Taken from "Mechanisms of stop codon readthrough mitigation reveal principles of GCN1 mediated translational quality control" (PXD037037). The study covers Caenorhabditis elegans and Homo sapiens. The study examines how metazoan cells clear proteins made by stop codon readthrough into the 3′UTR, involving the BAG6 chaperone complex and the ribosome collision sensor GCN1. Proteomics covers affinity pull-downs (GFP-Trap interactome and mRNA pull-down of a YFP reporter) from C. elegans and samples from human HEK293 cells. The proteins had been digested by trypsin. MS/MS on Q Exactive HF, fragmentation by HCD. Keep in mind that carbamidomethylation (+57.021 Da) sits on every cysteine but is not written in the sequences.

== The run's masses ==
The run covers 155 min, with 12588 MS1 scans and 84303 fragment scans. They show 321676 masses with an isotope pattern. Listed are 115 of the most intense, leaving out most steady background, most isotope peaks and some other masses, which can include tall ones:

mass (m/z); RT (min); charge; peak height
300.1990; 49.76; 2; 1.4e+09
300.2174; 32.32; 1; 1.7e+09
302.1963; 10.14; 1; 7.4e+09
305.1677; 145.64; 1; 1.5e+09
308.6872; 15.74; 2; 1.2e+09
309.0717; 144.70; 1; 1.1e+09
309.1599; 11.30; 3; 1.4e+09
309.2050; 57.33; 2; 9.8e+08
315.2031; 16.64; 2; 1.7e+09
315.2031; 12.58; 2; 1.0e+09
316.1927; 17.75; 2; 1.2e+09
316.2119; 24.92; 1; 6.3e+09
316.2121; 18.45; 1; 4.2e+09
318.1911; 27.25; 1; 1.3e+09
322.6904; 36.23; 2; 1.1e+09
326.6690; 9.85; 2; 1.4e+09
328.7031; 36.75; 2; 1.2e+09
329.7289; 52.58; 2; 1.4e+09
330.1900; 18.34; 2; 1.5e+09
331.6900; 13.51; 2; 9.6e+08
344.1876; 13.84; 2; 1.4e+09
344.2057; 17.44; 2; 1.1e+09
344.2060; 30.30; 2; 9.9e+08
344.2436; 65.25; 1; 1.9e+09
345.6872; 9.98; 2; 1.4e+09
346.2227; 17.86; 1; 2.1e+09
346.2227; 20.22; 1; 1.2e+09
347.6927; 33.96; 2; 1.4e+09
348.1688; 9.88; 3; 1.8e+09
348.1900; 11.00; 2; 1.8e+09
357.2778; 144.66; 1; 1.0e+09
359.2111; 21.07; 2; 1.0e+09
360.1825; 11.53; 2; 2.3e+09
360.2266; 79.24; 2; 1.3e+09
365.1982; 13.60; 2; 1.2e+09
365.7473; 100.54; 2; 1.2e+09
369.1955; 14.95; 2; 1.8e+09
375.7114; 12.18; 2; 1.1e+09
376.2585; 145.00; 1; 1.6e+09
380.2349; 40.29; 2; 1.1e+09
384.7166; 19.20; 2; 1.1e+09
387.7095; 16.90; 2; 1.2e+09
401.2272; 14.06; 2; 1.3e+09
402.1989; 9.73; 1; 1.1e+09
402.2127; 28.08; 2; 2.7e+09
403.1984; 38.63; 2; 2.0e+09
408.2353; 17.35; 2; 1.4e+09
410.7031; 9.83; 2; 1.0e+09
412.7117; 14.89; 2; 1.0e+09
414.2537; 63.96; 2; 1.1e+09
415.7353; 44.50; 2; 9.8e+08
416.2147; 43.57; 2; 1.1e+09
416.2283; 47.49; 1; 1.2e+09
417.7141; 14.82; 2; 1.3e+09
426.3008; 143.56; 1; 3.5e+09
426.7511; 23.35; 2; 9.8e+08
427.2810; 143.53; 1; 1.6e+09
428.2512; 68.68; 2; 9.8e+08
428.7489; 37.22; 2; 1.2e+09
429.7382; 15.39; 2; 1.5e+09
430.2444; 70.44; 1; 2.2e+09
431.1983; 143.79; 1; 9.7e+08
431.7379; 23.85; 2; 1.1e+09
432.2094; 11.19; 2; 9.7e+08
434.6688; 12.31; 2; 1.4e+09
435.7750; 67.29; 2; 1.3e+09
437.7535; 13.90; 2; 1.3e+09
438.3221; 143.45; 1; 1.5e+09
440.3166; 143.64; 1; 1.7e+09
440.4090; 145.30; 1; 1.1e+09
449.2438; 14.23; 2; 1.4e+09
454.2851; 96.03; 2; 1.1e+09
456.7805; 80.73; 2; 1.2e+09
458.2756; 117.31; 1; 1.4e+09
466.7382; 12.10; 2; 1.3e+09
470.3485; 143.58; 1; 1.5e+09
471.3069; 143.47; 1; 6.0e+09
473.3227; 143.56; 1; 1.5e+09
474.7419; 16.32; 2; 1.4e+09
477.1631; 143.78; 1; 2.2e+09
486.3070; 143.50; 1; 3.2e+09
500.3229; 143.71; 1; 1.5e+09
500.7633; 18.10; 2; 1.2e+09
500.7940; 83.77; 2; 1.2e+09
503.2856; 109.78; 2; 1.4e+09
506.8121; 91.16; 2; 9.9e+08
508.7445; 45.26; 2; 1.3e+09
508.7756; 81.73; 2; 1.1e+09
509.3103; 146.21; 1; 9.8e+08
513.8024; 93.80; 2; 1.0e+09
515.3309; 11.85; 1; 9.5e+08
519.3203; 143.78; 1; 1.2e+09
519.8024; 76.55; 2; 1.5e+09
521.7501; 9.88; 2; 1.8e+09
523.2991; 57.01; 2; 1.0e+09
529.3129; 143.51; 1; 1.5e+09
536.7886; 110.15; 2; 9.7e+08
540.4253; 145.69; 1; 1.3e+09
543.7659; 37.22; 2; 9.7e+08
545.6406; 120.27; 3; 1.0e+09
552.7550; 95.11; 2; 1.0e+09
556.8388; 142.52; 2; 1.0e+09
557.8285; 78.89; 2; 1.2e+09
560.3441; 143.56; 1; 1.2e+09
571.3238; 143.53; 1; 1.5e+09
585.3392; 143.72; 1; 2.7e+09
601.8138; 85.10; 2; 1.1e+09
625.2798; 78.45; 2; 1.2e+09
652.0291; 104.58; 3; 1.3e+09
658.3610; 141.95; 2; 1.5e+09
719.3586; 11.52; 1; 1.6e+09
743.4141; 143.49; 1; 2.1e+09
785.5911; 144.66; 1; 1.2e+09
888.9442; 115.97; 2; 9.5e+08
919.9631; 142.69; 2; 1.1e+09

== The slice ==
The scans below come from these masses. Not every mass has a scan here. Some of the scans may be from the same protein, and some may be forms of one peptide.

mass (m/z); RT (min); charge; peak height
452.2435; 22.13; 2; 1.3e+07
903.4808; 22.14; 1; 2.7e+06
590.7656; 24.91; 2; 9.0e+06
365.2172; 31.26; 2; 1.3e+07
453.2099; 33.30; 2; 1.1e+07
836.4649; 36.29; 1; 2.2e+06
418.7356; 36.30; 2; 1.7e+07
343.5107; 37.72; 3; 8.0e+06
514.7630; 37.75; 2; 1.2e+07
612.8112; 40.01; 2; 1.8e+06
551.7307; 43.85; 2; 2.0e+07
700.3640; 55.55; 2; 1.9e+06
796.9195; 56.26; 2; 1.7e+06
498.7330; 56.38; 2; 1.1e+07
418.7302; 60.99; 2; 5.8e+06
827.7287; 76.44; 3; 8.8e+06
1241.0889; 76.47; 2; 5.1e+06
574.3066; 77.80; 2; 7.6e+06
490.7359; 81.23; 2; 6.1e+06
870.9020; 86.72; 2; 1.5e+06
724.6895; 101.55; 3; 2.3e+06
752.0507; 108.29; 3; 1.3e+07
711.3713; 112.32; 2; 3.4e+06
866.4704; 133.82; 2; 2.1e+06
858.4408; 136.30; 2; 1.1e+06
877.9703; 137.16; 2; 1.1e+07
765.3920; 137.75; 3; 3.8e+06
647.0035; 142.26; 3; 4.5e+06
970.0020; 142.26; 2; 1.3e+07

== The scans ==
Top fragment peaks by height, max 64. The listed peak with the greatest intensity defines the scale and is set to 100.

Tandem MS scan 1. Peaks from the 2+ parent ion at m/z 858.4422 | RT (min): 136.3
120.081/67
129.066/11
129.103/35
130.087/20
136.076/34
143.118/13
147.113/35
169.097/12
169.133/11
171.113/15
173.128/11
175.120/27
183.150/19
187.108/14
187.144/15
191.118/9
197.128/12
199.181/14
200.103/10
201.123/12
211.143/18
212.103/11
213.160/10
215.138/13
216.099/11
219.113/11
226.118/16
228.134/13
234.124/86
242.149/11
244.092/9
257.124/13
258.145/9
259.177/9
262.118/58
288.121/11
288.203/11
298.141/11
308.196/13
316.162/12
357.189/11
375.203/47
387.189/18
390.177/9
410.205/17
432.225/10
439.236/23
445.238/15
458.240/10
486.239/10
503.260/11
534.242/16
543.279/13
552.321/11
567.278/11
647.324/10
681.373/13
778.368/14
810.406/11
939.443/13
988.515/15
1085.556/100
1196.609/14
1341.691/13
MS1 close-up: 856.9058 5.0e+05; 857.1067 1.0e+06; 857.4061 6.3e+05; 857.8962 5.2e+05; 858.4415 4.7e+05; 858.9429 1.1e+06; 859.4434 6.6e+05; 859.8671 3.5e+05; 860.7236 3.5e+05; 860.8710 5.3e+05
Sequence: NFLGAQPPIMIEEEK - near certain, 99%
What each peak is: 1085.556 is y9 | 234.124 is a2 | 120.081 is imm F | 262.118 is b2 | 375.203 is b3 | 147.113 is y1 | 129.103 is y1-H2O | 439.236 is internal-PPIM | 130.087 is y1-NH3 | 183.150 is internal-PI-CO | 387.189 is y3-H2O | 211.143 is internal-PI | 226.118 is internal-QP | 534.242 is y4 | 988.515 is y8 | 171.113 is internal-LG | 778.368 is y6 | 1196.609 is y10-NH3 | 143.118 is internal-LG-CO | 1341.691 is y12 | 543.279 is y9^2 | 257.124 is internal-GAQ | 308.196 is internal-PPI | 357.189 is b3-H2O | 242.149 is internal-LGA | 129.066 is internal-GA | 552.321 is internal-PPIMI | 503.260 is b5 | 486.239 is b5-NH3 | 200.103 is internal-AQ | 432.225 is b4 | 647.324 is y5 | 258.145 is y2-H2O

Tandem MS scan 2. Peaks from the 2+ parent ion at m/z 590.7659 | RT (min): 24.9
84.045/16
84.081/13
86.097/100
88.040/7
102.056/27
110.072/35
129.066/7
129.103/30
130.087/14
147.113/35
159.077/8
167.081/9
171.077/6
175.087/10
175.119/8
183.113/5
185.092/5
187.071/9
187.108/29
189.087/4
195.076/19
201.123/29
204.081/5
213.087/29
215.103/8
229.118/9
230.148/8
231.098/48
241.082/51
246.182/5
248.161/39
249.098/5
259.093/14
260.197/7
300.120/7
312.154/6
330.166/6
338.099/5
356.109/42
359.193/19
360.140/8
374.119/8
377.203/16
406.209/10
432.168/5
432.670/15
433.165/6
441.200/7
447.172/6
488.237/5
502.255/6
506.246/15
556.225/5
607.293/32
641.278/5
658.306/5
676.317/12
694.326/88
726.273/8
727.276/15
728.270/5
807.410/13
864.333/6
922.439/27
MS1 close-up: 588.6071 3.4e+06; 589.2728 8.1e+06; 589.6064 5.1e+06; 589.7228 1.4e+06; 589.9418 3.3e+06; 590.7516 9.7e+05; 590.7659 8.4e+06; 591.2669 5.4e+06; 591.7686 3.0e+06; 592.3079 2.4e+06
Sequence: EEDLSTEETK - near certain, 99%
What each peak is: 86.097 is imm L/I | 694.326 is y6 | 241.082 is b2-H2O | 231.098 is a2 | 356.109 is b3-H2O | 248.161 is y2 | 147.113 is y1 | 607.293 is y5 | 129.103 is y1-H2O | 201.123 is internal-LS | 102.056 is a1 | 922.439 is y8 | 359.193 is y3-H2O | 84.045 is imm E-H2O | 377.203 is y3 | 506.246 is y4 | 130.087 is y1-NH3 | 259.093 is b2 | 807.410 is y7 | 84.081 is imm K-NH3 | 676.317 is y6-H2O | 229.118 is internal-DL | 374.119 is b3 | 360.140 is internal-TEE | 230.148 is y2-H2O | 88.040 is imm D | 171.077 is internal-ST-H2O | 447.172 is internal-STEE | 183.113 is internal-LS-H2O | 556.225 is b5-H2O | 488.237 is y4-H2O | 189.087 is internal-ST

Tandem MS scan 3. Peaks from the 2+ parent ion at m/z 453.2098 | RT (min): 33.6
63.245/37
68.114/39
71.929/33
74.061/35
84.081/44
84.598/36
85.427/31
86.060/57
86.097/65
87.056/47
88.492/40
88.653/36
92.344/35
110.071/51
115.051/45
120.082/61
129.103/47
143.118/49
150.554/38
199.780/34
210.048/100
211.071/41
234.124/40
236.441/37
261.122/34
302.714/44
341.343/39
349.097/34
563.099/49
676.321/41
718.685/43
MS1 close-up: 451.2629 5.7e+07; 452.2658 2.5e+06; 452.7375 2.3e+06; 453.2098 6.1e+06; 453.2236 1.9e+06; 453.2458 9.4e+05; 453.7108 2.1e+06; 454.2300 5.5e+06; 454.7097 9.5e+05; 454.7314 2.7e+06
Sequence: NGGGCRQR as its M+1 isotope - long shot, 25%; alternatively N[+0.9840]GGGCRQR - long shot, 15%
What each peak is (top candidate): 87.056 is a1 | 676.321 is y5

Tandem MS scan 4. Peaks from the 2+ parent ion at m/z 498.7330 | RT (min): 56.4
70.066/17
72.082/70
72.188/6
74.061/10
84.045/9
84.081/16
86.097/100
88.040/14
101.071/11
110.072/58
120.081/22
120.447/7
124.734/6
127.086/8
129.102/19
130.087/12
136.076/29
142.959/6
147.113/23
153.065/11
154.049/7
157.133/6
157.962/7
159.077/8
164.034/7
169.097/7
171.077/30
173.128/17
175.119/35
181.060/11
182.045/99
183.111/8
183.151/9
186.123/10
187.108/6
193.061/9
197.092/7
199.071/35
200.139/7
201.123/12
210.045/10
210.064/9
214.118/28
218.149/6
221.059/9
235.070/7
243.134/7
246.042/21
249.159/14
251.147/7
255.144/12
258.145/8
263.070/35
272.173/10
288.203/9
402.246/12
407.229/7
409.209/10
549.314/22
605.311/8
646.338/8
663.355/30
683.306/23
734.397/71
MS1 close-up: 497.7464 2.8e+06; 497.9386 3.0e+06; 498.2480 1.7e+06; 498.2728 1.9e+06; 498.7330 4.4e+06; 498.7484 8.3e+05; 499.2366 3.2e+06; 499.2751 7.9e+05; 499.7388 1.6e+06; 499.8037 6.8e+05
Sequence: DM[+15.9949]ANFNIR - near certain, 99%
What each peak is: 86.097 is imm L/I | 734.397 is y6 | 263.070 is b2 | 199.071 is b2-CH4SO | 175.119 is y1 | 663.355 is y5 | 120.081 is imm F | 549.314 is y4 | 88.040 is a1 | 402.246 is y3 | 288.203 is y2

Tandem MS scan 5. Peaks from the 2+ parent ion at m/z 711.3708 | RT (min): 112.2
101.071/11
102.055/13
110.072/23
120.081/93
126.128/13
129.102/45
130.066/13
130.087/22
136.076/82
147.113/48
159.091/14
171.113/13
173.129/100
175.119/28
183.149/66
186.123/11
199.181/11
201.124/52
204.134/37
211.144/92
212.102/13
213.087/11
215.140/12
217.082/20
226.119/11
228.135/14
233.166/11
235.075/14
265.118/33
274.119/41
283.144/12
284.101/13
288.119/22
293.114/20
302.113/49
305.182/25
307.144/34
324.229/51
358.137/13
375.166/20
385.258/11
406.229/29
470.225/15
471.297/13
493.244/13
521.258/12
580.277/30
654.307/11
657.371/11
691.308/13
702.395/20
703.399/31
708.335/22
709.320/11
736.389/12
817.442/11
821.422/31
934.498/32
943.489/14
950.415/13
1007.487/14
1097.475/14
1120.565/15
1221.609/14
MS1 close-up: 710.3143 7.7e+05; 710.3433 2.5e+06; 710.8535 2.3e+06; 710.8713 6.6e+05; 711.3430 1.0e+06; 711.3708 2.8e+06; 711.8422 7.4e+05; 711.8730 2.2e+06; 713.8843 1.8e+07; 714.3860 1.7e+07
Sequence: SLTDALLQSSVCK - near certain, 99%
What each peak is: 173.129 is a2 | 201.124 is b2 | 147.113 is y1 | 129.102 is y1-H2O | 307.144 is y2 | 934.498 is y8 | 821.422 is y7 | 580.277 is y5 | 130.087 is y1-NH3 | 288.119 is internal-TDA | 708.335 is y6 | 470.225 is b5-H2O | 1120.565 is y10 | 1221.609 is y11 | 691.308 is y6-NH3 | 493.244 is y4 | 101.071 is imm Q

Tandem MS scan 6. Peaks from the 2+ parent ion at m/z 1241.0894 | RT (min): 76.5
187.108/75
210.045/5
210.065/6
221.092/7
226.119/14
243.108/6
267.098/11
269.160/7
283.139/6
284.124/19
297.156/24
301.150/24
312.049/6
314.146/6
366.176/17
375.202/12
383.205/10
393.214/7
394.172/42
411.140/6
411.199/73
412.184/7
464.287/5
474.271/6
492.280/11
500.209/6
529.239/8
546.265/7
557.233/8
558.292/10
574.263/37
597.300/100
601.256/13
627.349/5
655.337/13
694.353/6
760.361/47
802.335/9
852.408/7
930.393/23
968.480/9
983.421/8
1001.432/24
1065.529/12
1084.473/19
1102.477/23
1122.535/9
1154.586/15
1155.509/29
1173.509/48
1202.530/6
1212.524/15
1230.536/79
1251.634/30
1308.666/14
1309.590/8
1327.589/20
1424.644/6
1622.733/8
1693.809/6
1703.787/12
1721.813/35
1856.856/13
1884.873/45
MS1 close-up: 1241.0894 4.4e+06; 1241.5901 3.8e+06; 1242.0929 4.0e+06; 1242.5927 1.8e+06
Sequence: TSSSHTSNQATAGPPPTVYPAGANPA - near certain, 99%
What each peak is: 597.300 is y7 | 1230.536 is b13 | 187.108 is y2 | 411.199 is internal-PAGAN | 1173.509 is b12 | 760.361 is y8 | 1884.873 is b19 | 1721.813 is b18 | 1251.634 is y13 | 1155.509 is b12-H2O | 297.156 is internal-PAGA | 1001.432 is b10 | 301.150 is y3 | 930.393 is b9 | 1102.477 is b11 | 1327.589 is b14 | 1084.473 is b11-H2O | 284.124 is y3-NH3 | 1212.524 is b13-H2O | 1154.586 is y12 | 226.119 is internal-AGP | 1308.666 is y14 | 601.256 is b6 | 1703.787 is b18-H2O | 492.280 is internal-PPPTV | 558.292 is internal-PPTVY | 802.335 is b8 | 1309.590 is b14-H2O | 1622.733 is b17 | 983.421 is b10-H2O | 852.408 is b18-H2O^2 | 393.214 is internal-PPPT | 412.184 is y5-NH3 | 283.139 is y3-H2O | 1693.809 is a18 | 1424.644 is b15 | 500.209 is b5 | 314.146 is internal-NQA | 243.108 is internal-NQ

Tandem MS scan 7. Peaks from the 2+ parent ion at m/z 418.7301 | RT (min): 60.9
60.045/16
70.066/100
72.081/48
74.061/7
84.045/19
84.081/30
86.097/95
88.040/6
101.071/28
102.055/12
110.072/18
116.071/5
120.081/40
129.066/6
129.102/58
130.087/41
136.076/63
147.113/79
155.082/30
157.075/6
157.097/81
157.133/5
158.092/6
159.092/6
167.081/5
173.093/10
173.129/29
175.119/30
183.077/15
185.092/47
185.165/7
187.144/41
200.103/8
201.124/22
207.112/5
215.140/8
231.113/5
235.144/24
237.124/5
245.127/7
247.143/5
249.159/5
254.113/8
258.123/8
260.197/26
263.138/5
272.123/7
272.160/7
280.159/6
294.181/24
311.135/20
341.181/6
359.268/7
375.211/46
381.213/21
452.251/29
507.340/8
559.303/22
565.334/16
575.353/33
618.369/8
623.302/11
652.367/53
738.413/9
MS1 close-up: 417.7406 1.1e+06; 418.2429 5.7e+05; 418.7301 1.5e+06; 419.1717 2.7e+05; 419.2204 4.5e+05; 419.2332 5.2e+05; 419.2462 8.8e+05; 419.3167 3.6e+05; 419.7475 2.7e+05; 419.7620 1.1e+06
Sequence: SPSLASFK - near certain, 99%
What each peak is: 70.066 is imm P | 86.097 is imm L/I | 157.097 is a2 | 147.113 is y1 | 129.102 is y1-H2O | 652.367 is y6 | 185.092 is b2 | 375.211 is y7^2 | 130.087 is y1-NH3 | 120.081 is imm F | 84.081 is imm K-NH3 | 173.129 is internal-SL-CO | 452.251 is y4 | 294.181 is y2 | 201.124 is internal-SL | 381.213 is y3 | 565.334 is y5 | 60.045 is a1 | 254.113 is b3-H2O | 272.160 is internal-SLA | 272.123 is b3 | 167.081 is b2-H2O

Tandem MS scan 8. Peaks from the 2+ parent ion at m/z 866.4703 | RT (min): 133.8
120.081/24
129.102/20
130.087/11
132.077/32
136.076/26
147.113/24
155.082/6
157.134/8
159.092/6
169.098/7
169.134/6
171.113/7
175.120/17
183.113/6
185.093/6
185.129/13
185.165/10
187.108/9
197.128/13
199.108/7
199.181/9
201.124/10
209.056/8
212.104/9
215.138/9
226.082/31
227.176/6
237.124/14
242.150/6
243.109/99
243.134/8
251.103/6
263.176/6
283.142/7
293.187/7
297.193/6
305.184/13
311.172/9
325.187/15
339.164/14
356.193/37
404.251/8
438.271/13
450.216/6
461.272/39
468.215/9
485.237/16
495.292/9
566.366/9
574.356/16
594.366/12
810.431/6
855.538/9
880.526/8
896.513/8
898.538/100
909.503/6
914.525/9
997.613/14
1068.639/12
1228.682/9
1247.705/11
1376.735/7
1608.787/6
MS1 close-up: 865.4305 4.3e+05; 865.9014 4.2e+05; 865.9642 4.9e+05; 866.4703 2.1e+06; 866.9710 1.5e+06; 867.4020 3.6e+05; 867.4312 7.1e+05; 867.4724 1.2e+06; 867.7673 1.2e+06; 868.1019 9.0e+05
Sequence: no peptide assigned

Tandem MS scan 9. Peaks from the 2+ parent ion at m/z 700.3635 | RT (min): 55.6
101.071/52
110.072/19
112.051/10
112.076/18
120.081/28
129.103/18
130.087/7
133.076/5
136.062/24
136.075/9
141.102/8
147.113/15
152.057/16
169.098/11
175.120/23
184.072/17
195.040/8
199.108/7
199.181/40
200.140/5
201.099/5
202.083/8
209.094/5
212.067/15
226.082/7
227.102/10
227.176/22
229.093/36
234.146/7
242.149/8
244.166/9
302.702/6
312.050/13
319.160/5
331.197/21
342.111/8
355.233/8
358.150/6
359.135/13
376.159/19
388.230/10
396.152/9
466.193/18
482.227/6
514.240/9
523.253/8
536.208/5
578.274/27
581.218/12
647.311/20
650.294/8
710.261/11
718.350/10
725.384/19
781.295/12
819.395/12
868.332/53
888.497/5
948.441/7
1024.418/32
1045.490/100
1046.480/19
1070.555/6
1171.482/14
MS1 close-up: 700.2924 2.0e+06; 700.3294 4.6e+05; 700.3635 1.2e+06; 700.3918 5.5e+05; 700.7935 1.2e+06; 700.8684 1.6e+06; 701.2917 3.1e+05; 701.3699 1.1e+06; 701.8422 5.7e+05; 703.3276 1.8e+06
Sequence: LLQPETASGDVNR - near certain, 99%
What each peak is: 1045.490 is y10 | 101.071 is imm Q | 199.181 is a2 | 578.274 is y11-H2O^2 | 175.120 is y1 | 227.176 is b2 | 647.311 is y6 | 819.395 is y8 | 388.230 is y3 | 718.350 is y7 | 514.240 is y10-H2O^2 | 523.253 is y10^2 | 355.233 is b3 | 948.441 is y9

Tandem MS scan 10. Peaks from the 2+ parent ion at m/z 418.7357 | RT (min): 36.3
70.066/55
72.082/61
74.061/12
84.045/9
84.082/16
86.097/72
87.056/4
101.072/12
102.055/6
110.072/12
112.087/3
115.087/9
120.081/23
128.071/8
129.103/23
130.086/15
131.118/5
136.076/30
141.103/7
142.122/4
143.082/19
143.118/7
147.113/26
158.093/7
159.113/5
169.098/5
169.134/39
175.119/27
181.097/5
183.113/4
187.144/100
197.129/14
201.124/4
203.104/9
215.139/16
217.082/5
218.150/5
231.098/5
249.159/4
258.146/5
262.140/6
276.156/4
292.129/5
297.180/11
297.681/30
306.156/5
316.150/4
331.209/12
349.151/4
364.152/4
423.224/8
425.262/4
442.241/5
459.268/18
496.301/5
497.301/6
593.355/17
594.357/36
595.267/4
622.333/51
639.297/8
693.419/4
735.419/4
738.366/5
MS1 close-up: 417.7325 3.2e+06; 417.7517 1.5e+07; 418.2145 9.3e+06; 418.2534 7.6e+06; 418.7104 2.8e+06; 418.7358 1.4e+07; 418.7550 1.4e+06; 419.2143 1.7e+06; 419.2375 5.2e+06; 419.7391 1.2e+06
Sequence: TLYQGVR - very likely, 95%
What each peak is: 187.144 is a2 | 86.097 is imm L/I | 72.082 is imm V | 622.333 is y5 | 136.076 is imm Y | 175.119 is y1 | 459.268 is y4 | 215.139 is b2 | 197.129 is b2-H2O | 101.072 is imm Q | 331.209 is y3 | 74.061 is a1 | 84.045 is imm Q-NH3 | 158.093 is y1-NH3 | 442.241 is y4-NH3 | 292.129 is internal-YQ | 735.419 is y6 | 349.151 is internal-YQG | 112.087 is imm R-NH3

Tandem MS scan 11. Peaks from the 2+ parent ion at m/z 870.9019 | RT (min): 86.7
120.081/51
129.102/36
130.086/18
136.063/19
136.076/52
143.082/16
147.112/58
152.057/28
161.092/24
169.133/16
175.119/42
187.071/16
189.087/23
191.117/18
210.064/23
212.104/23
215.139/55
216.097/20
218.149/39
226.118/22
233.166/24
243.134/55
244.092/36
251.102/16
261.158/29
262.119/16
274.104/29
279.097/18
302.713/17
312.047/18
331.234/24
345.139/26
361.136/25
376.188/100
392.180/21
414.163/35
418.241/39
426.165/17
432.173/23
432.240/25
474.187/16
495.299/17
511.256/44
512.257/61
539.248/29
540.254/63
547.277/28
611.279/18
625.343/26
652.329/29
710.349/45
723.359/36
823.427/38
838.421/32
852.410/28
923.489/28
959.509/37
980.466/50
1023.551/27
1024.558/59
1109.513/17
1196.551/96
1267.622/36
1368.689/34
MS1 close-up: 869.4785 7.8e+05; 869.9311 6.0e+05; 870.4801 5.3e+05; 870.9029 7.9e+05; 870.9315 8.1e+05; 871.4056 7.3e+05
Sequence: STGDALSEGAEAGYDAVK - near certain, 99%
What each peak is: 1196.551 is y12 | 147.112 is y1 | 136.076 is imm Y | 980.466 is y10 | 244.092 is internal-GDA | 129.102 is y1-H2O | 723.359 is y7 | 414.163 is b5-H2O | 652.329 is y6 | 274.104 is internal-TGD | 852.410 is y8 | 345.139 is internal-TGDA | 432.240 is y4 | 361.136 is b4 | 161.092 is a2 | 189.087 is b2 | 432.173 is b5 | 130.086 is y1-NH3 | 1109.513 is y11
Likely also present: LEETNETVLYEGSVR, 2+, precursor 869.93. Ions: 175.119 is y1 | 243.134 is b2 | 418.241 is y4 | 710.349 is y6 | 823.427 is y7 | 1023.551 is y9

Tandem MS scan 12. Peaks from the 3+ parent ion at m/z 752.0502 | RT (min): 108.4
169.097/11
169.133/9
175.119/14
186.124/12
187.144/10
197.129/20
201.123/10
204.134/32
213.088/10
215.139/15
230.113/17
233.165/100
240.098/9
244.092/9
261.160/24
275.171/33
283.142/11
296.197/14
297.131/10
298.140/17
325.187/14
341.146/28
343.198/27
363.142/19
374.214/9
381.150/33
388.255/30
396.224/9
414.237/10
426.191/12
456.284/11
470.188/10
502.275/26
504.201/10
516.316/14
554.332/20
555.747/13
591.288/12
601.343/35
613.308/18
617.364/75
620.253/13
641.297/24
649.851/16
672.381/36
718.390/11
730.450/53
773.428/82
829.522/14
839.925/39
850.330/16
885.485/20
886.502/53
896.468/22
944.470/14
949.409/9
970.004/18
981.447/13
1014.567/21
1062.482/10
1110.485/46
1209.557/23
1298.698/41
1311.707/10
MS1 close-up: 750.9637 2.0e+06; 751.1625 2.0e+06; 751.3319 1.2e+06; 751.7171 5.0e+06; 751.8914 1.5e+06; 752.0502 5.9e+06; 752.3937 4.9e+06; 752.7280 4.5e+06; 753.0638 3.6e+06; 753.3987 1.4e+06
Sequence: not identified

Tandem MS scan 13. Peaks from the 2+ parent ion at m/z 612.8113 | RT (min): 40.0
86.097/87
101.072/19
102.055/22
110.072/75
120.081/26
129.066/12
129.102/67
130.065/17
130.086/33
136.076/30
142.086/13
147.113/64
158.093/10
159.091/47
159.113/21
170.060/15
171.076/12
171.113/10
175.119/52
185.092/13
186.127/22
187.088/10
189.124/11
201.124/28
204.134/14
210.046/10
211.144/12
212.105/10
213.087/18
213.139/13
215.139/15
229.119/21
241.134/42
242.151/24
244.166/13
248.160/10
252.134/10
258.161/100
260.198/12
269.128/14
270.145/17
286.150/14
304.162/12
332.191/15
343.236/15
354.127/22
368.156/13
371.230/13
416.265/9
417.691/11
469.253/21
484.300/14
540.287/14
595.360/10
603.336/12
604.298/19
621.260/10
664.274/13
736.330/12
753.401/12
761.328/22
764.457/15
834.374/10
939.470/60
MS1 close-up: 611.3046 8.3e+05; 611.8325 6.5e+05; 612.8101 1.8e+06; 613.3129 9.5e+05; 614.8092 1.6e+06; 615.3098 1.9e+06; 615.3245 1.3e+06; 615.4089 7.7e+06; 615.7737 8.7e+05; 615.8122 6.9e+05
Sequence: WVGENVAHGAGK - near certain, 99%
What each peak is: 258.161 is a2 | 110.072 is imm H | 129.102 is y1-H2O | 147.113 is y1 | 939.470 is y10 | 159.091 is imm W | 130.086 is y1-NH3 | 102.055 is imm E | 469.253 is y5 | 604.298 is prec-NH3^2 | 332.191 is y4 | 204.134 is y2 | 286.150 is b2 | 540.287 is y6 | 753.401 is y8

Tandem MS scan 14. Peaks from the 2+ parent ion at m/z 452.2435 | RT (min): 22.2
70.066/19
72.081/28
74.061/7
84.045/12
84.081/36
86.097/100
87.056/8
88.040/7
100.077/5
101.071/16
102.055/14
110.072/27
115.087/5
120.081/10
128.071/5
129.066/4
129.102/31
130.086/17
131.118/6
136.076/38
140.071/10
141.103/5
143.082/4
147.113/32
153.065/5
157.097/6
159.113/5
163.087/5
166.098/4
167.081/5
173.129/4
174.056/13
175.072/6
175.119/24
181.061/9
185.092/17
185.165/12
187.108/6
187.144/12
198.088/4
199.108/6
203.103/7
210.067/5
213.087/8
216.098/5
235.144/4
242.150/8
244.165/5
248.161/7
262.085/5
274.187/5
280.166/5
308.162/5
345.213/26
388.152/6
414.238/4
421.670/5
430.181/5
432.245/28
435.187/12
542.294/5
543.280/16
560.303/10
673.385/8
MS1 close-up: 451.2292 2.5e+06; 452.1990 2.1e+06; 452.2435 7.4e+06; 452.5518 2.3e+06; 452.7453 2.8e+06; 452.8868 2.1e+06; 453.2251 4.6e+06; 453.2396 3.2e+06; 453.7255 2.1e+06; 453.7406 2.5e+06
Sequence: ETLQSPTK - near certain, 99%
What each peak is: 86.097 is imm L/I | 84.081 is imm K-NH3 | 147.113 is y1 | 129.102 is y1-H2O | 432.245 is y4 | 345.213 is y3 | 70.066 is imm P | 130.086 is y1-NH3 | 543.280 is y5-NH3 | 101.071 is imm Q | 102.055 is a1 | 84.045 is imm E-H2O | 560.303 is y5 | 673.385 is y6 | 213.087 is b2-H2O | 74.061 is imm T | 203.103 is a2 | 248.161 is y2 | 542.294 is y5-H2O | 414.238 is y4-H2O

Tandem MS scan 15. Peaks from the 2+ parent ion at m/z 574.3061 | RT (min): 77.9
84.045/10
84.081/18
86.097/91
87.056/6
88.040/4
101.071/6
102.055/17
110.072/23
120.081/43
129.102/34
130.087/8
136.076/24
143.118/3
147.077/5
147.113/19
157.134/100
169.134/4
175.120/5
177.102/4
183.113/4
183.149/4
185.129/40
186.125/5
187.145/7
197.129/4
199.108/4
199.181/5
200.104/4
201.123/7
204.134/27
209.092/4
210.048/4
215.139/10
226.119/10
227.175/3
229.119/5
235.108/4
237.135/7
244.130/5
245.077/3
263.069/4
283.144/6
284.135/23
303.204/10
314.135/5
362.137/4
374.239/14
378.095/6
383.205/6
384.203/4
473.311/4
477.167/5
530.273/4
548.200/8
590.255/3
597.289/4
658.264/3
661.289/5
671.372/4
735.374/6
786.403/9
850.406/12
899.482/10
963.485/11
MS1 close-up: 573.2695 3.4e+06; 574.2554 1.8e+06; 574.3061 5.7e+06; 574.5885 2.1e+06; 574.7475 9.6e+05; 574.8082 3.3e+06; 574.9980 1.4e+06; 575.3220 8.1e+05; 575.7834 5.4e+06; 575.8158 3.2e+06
Sequence: AILDDM[+15.9949]VAVGK - near certain, 99%
What each peak is: 157.134 is a2 | 86.097 is imm L/I | 185.129 is b2 | 129.102 is y1-H2O | 204.134 is y2 | 147.113 is y1 | 84.081 is imm K-NH3 | 374.239 is y4 | 850.406 is y8 | 963.485 is y9 | 303.204 is y3 | 899.482 is y9-CH4SO | 786.403 is y8-CH4SO | 130.087 is y1-NH3 | 201.123 is internal-LD-CO | 378.095 is internal-DDM[+15.9949] | 735.374 is y7 | 229.119 is internal-LD | 477.167 is internal-DDM[+15.9949]V | 186.125 is y2-H2O | 199.181 is internal-IL-CO | 88.040 is imm D | 671.372 is y7-CH4SO | 473.311 is y5 | 530.273 is y10-NH3^2 | 362.137 is internal-DM[+15.9949]V | 263.069 is internal-DM[+15.9949] | 227.175 is internal-IL

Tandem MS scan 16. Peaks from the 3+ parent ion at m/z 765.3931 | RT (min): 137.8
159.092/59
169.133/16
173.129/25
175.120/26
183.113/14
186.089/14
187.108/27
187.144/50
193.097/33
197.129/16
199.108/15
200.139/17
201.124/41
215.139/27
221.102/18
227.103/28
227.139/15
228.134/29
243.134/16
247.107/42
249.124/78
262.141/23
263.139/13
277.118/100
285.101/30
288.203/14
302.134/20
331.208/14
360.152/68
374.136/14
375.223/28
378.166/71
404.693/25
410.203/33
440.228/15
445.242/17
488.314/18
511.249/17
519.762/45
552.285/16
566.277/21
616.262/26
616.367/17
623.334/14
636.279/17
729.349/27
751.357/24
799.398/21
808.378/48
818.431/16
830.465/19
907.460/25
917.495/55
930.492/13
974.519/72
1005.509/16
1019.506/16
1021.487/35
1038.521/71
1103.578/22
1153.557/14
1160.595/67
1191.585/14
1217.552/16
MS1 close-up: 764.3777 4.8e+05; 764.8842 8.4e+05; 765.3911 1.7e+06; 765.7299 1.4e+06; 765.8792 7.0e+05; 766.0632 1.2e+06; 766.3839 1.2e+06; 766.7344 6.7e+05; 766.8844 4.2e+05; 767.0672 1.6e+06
Sequence: M[+15.9949]HPLAGQGVNLGWSDVQILDK - near certain, 99%
What each peak is: 1160.595 is y10 | 159.092 is imm W | 917.495 is y8 | 808.378 is b8 | 1021.487 is b10 | 285.101 is b2 | 375.223 is y3 | 404.693 is b8^2 | 751.357 is b7 | 262.141 is y2 | 1103.578 is y9 | 566.277 is b5 | 302.134 is internal-SDV | 830.465 is y7 | 221.102 is b2-CH4SO | 488.314 is y4 | 511.249 is b10^2 | 616.367 is y5 | 552.285 is y9^2 | 1191.585 is b12

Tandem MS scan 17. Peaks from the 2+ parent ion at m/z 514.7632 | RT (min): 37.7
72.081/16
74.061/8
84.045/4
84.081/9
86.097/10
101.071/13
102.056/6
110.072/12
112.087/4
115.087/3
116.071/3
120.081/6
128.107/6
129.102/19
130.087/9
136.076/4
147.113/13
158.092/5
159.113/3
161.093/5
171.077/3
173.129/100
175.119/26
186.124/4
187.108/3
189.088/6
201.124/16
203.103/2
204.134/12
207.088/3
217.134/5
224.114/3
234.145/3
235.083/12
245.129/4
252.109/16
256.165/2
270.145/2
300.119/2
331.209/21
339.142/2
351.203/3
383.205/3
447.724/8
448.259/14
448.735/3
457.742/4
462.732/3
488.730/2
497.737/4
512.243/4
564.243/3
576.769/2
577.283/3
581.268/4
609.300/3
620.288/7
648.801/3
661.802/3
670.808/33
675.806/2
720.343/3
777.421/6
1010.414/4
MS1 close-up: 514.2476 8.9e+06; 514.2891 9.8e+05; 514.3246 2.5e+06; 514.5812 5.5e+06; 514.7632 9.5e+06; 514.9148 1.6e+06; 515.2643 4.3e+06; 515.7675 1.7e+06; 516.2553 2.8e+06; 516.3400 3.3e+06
Sequence: NHSIEPFGK - near certain, 99%
What each peak is: 129.102 is y1-H2O | 252.109 is b2 | 448.259 is y4 | 147.113 is y1 | 204.134 is y2 | 235.083 is b2-NH3 | 110.072 is imm H | 86.097 is imm L/I | 84.081 is imm K-NH3 | 130.087 is y1-NH3 | 120.081 is imm F | 777.421 is y7 | 102.056 is imm E | 581.268 is b5 | 186.124 is y2-H2O | 84.045 is imm E-H2O | 457.742 is y8^2 | 564.243 is b5-NH3 | 448.735 is y8-H2O^2 | 224.114 is a2 | 187.108 is y2-NH3 | 351.203 is y3 | 339.142 is b3

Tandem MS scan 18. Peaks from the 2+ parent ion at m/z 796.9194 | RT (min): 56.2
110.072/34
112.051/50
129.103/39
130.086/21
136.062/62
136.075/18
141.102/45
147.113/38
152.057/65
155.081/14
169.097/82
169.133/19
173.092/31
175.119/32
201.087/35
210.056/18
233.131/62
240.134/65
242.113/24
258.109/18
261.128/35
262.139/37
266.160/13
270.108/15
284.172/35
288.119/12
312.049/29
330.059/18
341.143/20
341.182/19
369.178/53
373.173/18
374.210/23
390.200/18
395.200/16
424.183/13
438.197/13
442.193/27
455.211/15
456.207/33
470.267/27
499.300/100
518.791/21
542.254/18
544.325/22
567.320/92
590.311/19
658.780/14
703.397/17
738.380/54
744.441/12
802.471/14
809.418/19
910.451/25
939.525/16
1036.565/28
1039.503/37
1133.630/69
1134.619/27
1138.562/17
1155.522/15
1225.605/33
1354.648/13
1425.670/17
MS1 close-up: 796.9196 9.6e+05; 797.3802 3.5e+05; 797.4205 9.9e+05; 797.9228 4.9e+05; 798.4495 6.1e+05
Sequence: AEGTTPPHVITVQDK - near certain, 99%
What each peak is: 567.320 is y10^2 | 1133.630 is y10 | 129.103 is y1-H2O | 147.113 is y1 | 262.139 is y2 | 201.087 is b2 | 110.072 is imm H | 173.092 is a2 | 1036.565 is y9 | 442.193 is b5-H2O | 470.267 is y8^2 | 544.325 is internal-PPHVI | 130.086 is y1-NH3 | 518.791 is y9^2 | 341.143 is b4-H2O | 590.311 is y5 | 258.109 is b3 | 390.200 is y3 | 373.173 is y3-NH3 | 703.397 is y6 | 939.525 is y8 | 270.108 is internal-EGT-H2O | 802.471 is y7 | 288.119 is internal-EGT

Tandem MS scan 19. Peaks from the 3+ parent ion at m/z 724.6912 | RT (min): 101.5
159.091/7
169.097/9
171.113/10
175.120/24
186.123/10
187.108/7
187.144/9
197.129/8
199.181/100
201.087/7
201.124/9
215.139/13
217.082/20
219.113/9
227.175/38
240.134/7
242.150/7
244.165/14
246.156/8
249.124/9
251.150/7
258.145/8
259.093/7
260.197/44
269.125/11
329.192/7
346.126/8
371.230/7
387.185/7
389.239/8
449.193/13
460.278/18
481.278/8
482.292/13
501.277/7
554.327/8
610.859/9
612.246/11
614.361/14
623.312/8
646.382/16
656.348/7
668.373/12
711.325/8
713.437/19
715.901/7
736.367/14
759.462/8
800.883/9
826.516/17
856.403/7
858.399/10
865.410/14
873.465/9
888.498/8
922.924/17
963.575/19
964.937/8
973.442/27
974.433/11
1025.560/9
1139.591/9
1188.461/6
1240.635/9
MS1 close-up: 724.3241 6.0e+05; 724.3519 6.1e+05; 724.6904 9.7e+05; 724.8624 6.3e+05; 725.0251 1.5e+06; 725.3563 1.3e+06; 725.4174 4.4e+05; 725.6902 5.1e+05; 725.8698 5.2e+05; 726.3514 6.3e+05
Sequence: LLTDEECATNHEISVAELK - near certain, 99%
What each peak is: 199.181 is a2 | 260.197 is y2 | 227.175 is b2 | 973.442 is y17^2 | 217.082 is internal-TD | 460.278 is y4 | 922.924 is y16^2 | 646.382 is y6 | 736.367 is y13^2 | 865.410 is y15^2 | 215.139 is internal-LT | 171.113 is internal-VA | 1025.560 is y9 | 169.097 is internal-SV-H2O | 201.124 is internal-IS | 187.144 is internal-LT-CO | 800.883 is y14^2 | 1240.635 is y11 | 1139.591 is y10 | 759.462 is y7 | 888.498 is y8 | 346.126 is internal-TDE | 197.129 is internal-LT-H2O | 964.937 is y17-NH3^2 | 258.145 is internal-SVA | 389.239 is y3 | 856.403 is y15-H2O^2 | 201.087 is internal-AE | 259.093 is internal-EE | 387.185 is internal-SVAE | 187.108 is internal-SV | 371.230 is y3-H2O | 240.134 is internal-SVA-H2O | 656.348 is y12^2

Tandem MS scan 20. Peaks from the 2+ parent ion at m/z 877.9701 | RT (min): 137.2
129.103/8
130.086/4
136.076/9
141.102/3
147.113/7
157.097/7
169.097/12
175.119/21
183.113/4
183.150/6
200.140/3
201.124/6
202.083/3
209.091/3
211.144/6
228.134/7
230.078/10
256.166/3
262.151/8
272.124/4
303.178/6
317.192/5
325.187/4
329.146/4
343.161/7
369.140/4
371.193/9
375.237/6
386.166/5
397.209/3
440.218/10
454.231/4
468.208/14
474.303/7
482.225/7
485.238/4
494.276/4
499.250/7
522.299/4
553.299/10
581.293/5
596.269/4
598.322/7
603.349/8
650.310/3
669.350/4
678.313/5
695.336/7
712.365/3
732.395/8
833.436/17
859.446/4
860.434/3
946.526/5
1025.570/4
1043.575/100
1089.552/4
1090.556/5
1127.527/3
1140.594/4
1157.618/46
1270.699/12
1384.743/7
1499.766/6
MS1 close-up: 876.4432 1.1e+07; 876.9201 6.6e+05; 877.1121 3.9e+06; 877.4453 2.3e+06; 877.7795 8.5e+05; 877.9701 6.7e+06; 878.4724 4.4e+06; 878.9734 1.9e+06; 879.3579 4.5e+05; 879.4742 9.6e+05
Sequence: VGVDNLNPLTEEVISR - near certain, 99%
What each peak is: 1043.575 is y9 | 1157.618 is y10 | 175.119 is y1 | 833.436 is y7 | 468.208 is b5-NH3 | 1270.699 is y11 | 230.078 is internal-DN | 371.193 is b4 | 129.103 is a2 | 732.395 is y6 | 262.151 is y2 | 603.349 is y5 | 228.134 is internal-NL | 695.336 is b7-NH3 | 157.097 is b2 | 343.161 is internal-DNL | 474.303 is y4 | 1384.743 is y12 | 598.322 is b6 | 375.237 is y3 | 183.150 is internal-PL-CO | 211.144 is internal-PL | 1499.766 is y13 | 201.124 is internal-IS | 946.526 is y8 | 581.293 is b6-NH3 | 386.166 is internal-GVDN | 272.124 is internal-GVD | 329.146 is internal-VDN | 325.187 is internal-LNP | 522.299 is y9^2 | 1025.570 is y9-H2O | 183.113 is internal-IS-H2O | 1140.594 is y10-NH3 | 669.350 is internal-PLTEEV | 485.238 is b5 | 200.140 is internal-NL-CO | 202.083 is internal-DN-CO | 712.365 is b7 | 256.166 is b3

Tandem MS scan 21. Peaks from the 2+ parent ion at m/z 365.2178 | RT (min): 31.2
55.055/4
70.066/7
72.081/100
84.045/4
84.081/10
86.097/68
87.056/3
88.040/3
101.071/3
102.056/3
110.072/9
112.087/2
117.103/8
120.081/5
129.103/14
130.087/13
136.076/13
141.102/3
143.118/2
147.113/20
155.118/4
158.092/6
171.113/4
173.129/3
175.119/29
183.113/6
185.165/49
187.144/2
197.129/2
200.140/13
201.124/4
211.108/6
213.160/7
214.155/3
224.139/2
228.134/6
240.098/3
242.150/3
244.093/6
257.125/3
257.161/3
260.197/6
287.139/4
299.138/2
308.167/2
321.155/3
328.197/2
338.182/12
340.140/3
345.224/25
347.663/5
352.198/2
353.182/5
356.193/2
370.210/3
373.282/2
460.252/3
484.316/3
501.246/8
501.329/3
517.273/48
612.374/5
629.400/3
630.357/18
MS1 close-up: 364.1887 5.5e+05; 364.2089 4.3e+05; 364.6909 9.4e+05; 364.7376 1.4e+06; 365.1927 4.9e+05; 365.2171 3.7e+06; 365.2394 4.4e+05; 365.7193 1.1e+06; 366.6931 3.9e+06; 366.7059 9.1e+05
Sequence: VLGDAVR - near certain, 98%
What each peak is: 72.081 is imm V | 86.097 is imm L/I | 185.165 is a2 | 517.273 is y5 | 175.119 is y1 | 345.224 is y3 | 630.357 is y6 | 213.160 is b2 | 244.093 is internal-GDA | 158.092 is y1-NH3 | 171.113 is internal-LG | 88.040 is imm D | 257.161 is y2-NH3 | 460.252 is y4 | 112.087 is imm R-NH3 | 143.118 is internal-LG-CO | 328.197 is y3-NH3

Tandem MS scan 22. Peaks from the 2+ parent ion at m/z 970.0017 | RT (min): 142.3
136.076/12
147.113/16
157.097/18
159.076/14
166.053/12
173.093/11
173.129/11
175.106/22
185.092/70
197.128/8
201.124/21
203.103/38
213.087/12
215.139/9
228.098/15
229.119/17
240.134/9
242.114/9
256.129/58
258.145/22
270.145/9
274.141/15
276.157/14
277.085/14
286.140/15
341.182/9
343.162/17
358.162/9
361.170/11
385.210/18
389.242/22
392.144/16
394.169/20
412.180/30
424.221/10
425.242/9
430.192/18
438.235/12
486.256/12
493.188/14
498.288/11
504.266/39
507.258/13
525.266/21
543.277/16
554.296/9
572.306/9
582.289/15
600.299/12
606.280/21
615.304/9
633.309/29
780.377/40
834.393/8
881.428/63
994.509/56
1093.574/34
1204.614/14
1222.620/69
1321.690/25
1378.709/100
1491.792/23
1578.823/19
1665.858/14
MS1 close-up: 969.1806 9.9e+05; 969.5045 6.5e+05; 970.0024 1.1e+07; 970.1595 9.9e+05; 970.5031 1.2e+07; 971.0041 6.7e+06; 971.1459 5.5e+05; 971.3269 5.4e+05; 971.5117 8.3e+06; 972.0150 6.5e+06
Sequence: TTASSLGVEVLTFEDLEK - near certain, 99%
What each peak is: 1378.709 is y12 | 185.092 is b2-H2O | 1222.620 is y10 | 881.428 is y7 | 256.129 is b3-H2O | 994.509 is y8 | 780.377 is y6 | 504.266 is y4 | 203.103 is b2 | 1093.574 is y9 | 633.309 is y5 | 1321.690 is y11 | 1491.792 is y13 | 258.145 is y2-H2O | 389.242 is y3 | 175.106 is a2 | 201.124 is internal-SL | 1578.823 is y14 | 157.097 is internal-GV | 385.210 is internal-GVEV | 430.192 is b5-H2O | 229.119 is internal-VE | 343.162 is b4-H2O | 147.113 is y1 | 392.144 is internal-FED | 543.277 is b6-H2O | 286.140 is internal-GVE | 274.141 is b3 | 1665.858 is y15 | 159.076 is internal-AS | 1204.614 is y10-H2O | 276.157 is y2 | 486.256 is y4-H2O | 600.299 is b7-H2O | 361.170 is b4 | 173.093 is internal-TA | 173.129 is internal-SL-CO | 215.139 is internal-LT | 358.162 is internal-EDL | 615.304 is y5-H2O | 197.128 is internal-LT-H2O

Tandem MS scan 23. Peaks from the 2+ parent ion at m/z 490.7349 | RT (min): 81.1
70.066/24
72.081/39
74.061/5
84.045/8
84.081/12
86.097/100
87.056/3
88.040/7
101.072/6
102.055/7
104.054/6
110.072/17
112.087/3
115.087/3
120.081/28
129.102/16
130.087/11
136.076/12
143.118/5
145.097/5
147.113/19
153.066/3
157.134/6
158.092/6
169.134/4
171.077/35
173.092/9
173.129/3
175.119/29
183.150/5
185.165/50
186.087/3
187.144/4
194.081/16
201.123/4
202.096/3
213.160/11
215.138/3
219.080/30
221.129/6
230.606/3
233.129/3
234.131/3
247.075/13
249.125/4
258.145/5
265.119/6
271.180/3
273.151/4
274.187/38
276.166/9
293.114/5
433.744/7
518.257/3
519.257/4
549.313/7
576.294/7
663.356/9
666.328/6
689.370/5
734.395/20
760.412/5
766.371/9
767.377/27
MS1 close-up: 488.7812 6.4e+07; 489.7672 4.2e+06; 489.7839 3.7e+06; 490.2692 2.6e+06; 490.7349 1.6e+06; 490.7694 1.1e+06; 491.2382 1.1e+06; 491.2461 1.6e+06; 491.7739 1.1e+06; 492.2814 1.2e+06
Relative to scan 4, this peptide measures about 16.00 Da lighter. Shared peaks include that scan's y1, y4, y5 and y6. Moved by the same mass: that scan's b2 to 247.075.
Sequence: DMANFNIR - near certain, 98%
What each peak is: 86.097 is imm L/I | 219.080 is a2 | 175.119 is y1 | 120.081 is imm F | 734.395 is y6 | 247.075 is b2 | 663.356 is y5 | 549.313 is y4 | 88.040 is a1 | 104.054 is imm M | 158.092 is y1-NH3 | 112.087 is imm R-NH3 | 271.180 is y2-NH3 | 87.056 is imm N

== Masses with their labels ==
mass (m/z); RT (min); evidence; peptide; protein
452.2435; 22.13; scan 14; ETLQSPTK; exc-4
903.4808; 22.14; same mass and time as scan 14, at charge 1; ETLQSPTK; exc-4
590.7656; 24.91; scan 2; EEDLSTEETK; R04B3.2
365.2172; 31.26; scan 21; VLGDAVR; coq-6
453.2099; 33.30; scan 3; NGGGCRQR as its M+1 isotope (only a guess); dur-1, if the peptide is right
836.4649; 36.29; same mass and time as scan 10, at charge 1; TLYQGVR; acs-13
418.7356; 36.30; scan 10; TLYQGVR; acs-13
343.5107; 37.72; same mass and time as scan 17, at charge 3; NHSIEPFGK; rpn-10
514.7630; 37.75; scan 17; NHSIEPFGK; rpn-10
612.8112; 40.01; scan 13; WVGENVAHGAGK; dur-1
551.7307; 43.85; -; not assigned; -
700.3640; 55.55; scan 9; LLQPETASGDVNR; B0495.5
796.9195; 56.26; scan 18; AEGTTPPHVITVQDK; coq-6
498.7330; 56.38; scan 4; DM[+15.9949]ANFNIR; acs-13
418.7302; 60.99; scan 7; SPSLASFK; coq-6
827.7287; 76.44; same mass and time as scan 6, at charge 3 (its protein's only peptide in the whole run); TSSSHTSNQATAGPPPTVYPAGANPA; C18E9.9 (rests on one peptide)
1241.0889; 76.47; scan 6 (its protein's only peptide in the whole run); TSSSHTSNQATAGPPPTVYPAGANPA; C18E9.9 (rests on one peptide)
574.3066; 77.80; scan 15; AILDDM[+15.9949]VAVGK; acs-13
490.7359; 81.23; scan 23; DMANFNIR; acs-13
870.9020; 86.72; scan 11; STGDALSEGAEAGYDAVK; dur-1
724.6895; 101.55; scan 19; LLTDEECATNHEISVAELK; B0495.5
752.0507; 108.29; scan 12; not assigned; -
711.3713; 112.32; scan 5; SLTDALLQSSVCK; rpn-10
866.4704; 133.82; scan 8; not assigned; -
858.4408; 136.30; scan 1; NFLGAQPPIMIEEEK; exc-4
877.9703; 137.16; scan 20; VGVDNLNPLTEEVISR; eif-2gamma
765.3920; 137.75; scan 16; M[+15.9949]HPLAGQGVNLGWSDVQILDK; coq-6
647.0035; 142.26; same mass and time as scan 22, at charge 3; TTASSLGVEVLTFEDLEK; acs-13
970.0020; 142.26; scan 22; TTASSLGVEVLTFEDLEK; acs-13

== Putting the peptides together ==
- Scans 1 and 14: 2 peptides of Chloride intracellular channel exc-4 (exc-4, Q8WQA4). These scans cover residues 72-86 and 259-266 of its 290 residues.
- Scans 4, 10, 15, 22 and 23: 4 peptides of Long-chain-fatty-acid--CoA ligase (acs-13, Q9N302). These scans cover residues 110-116, 257-274, 422-429 and 655-665 of its 719 residues.
- Scans 5 and 17: 2 peptides of 26S proteasome non-ATPase regulatory subunit 4 (rpn-10, O61742). These scans cover residues 75-83 and 180-192 of its 346 residues.
- Scans 7, 16, 18 and 21: 4 peptides of Ubiquinone biosynthesis monooxygenase COQ6, mitochondrial (coq-6, O01884). These scans cover residues 55-62, 308-322 and 352-379 of its 451 residues.
- Scans 9 and 19: 2 peptides of Uncharacterized protein B0495.5 (B0495.5, Q09214). These scans cover residues 178-190 and 410-428 of its 729 residues.
- Scans 11 and 13: 2 peptides of Dauer Up-Regulated (dur-1, H9G2U2). These scans cover residues 462-479 and 484-495 of its 821 residues. Scan 3 may belong here too.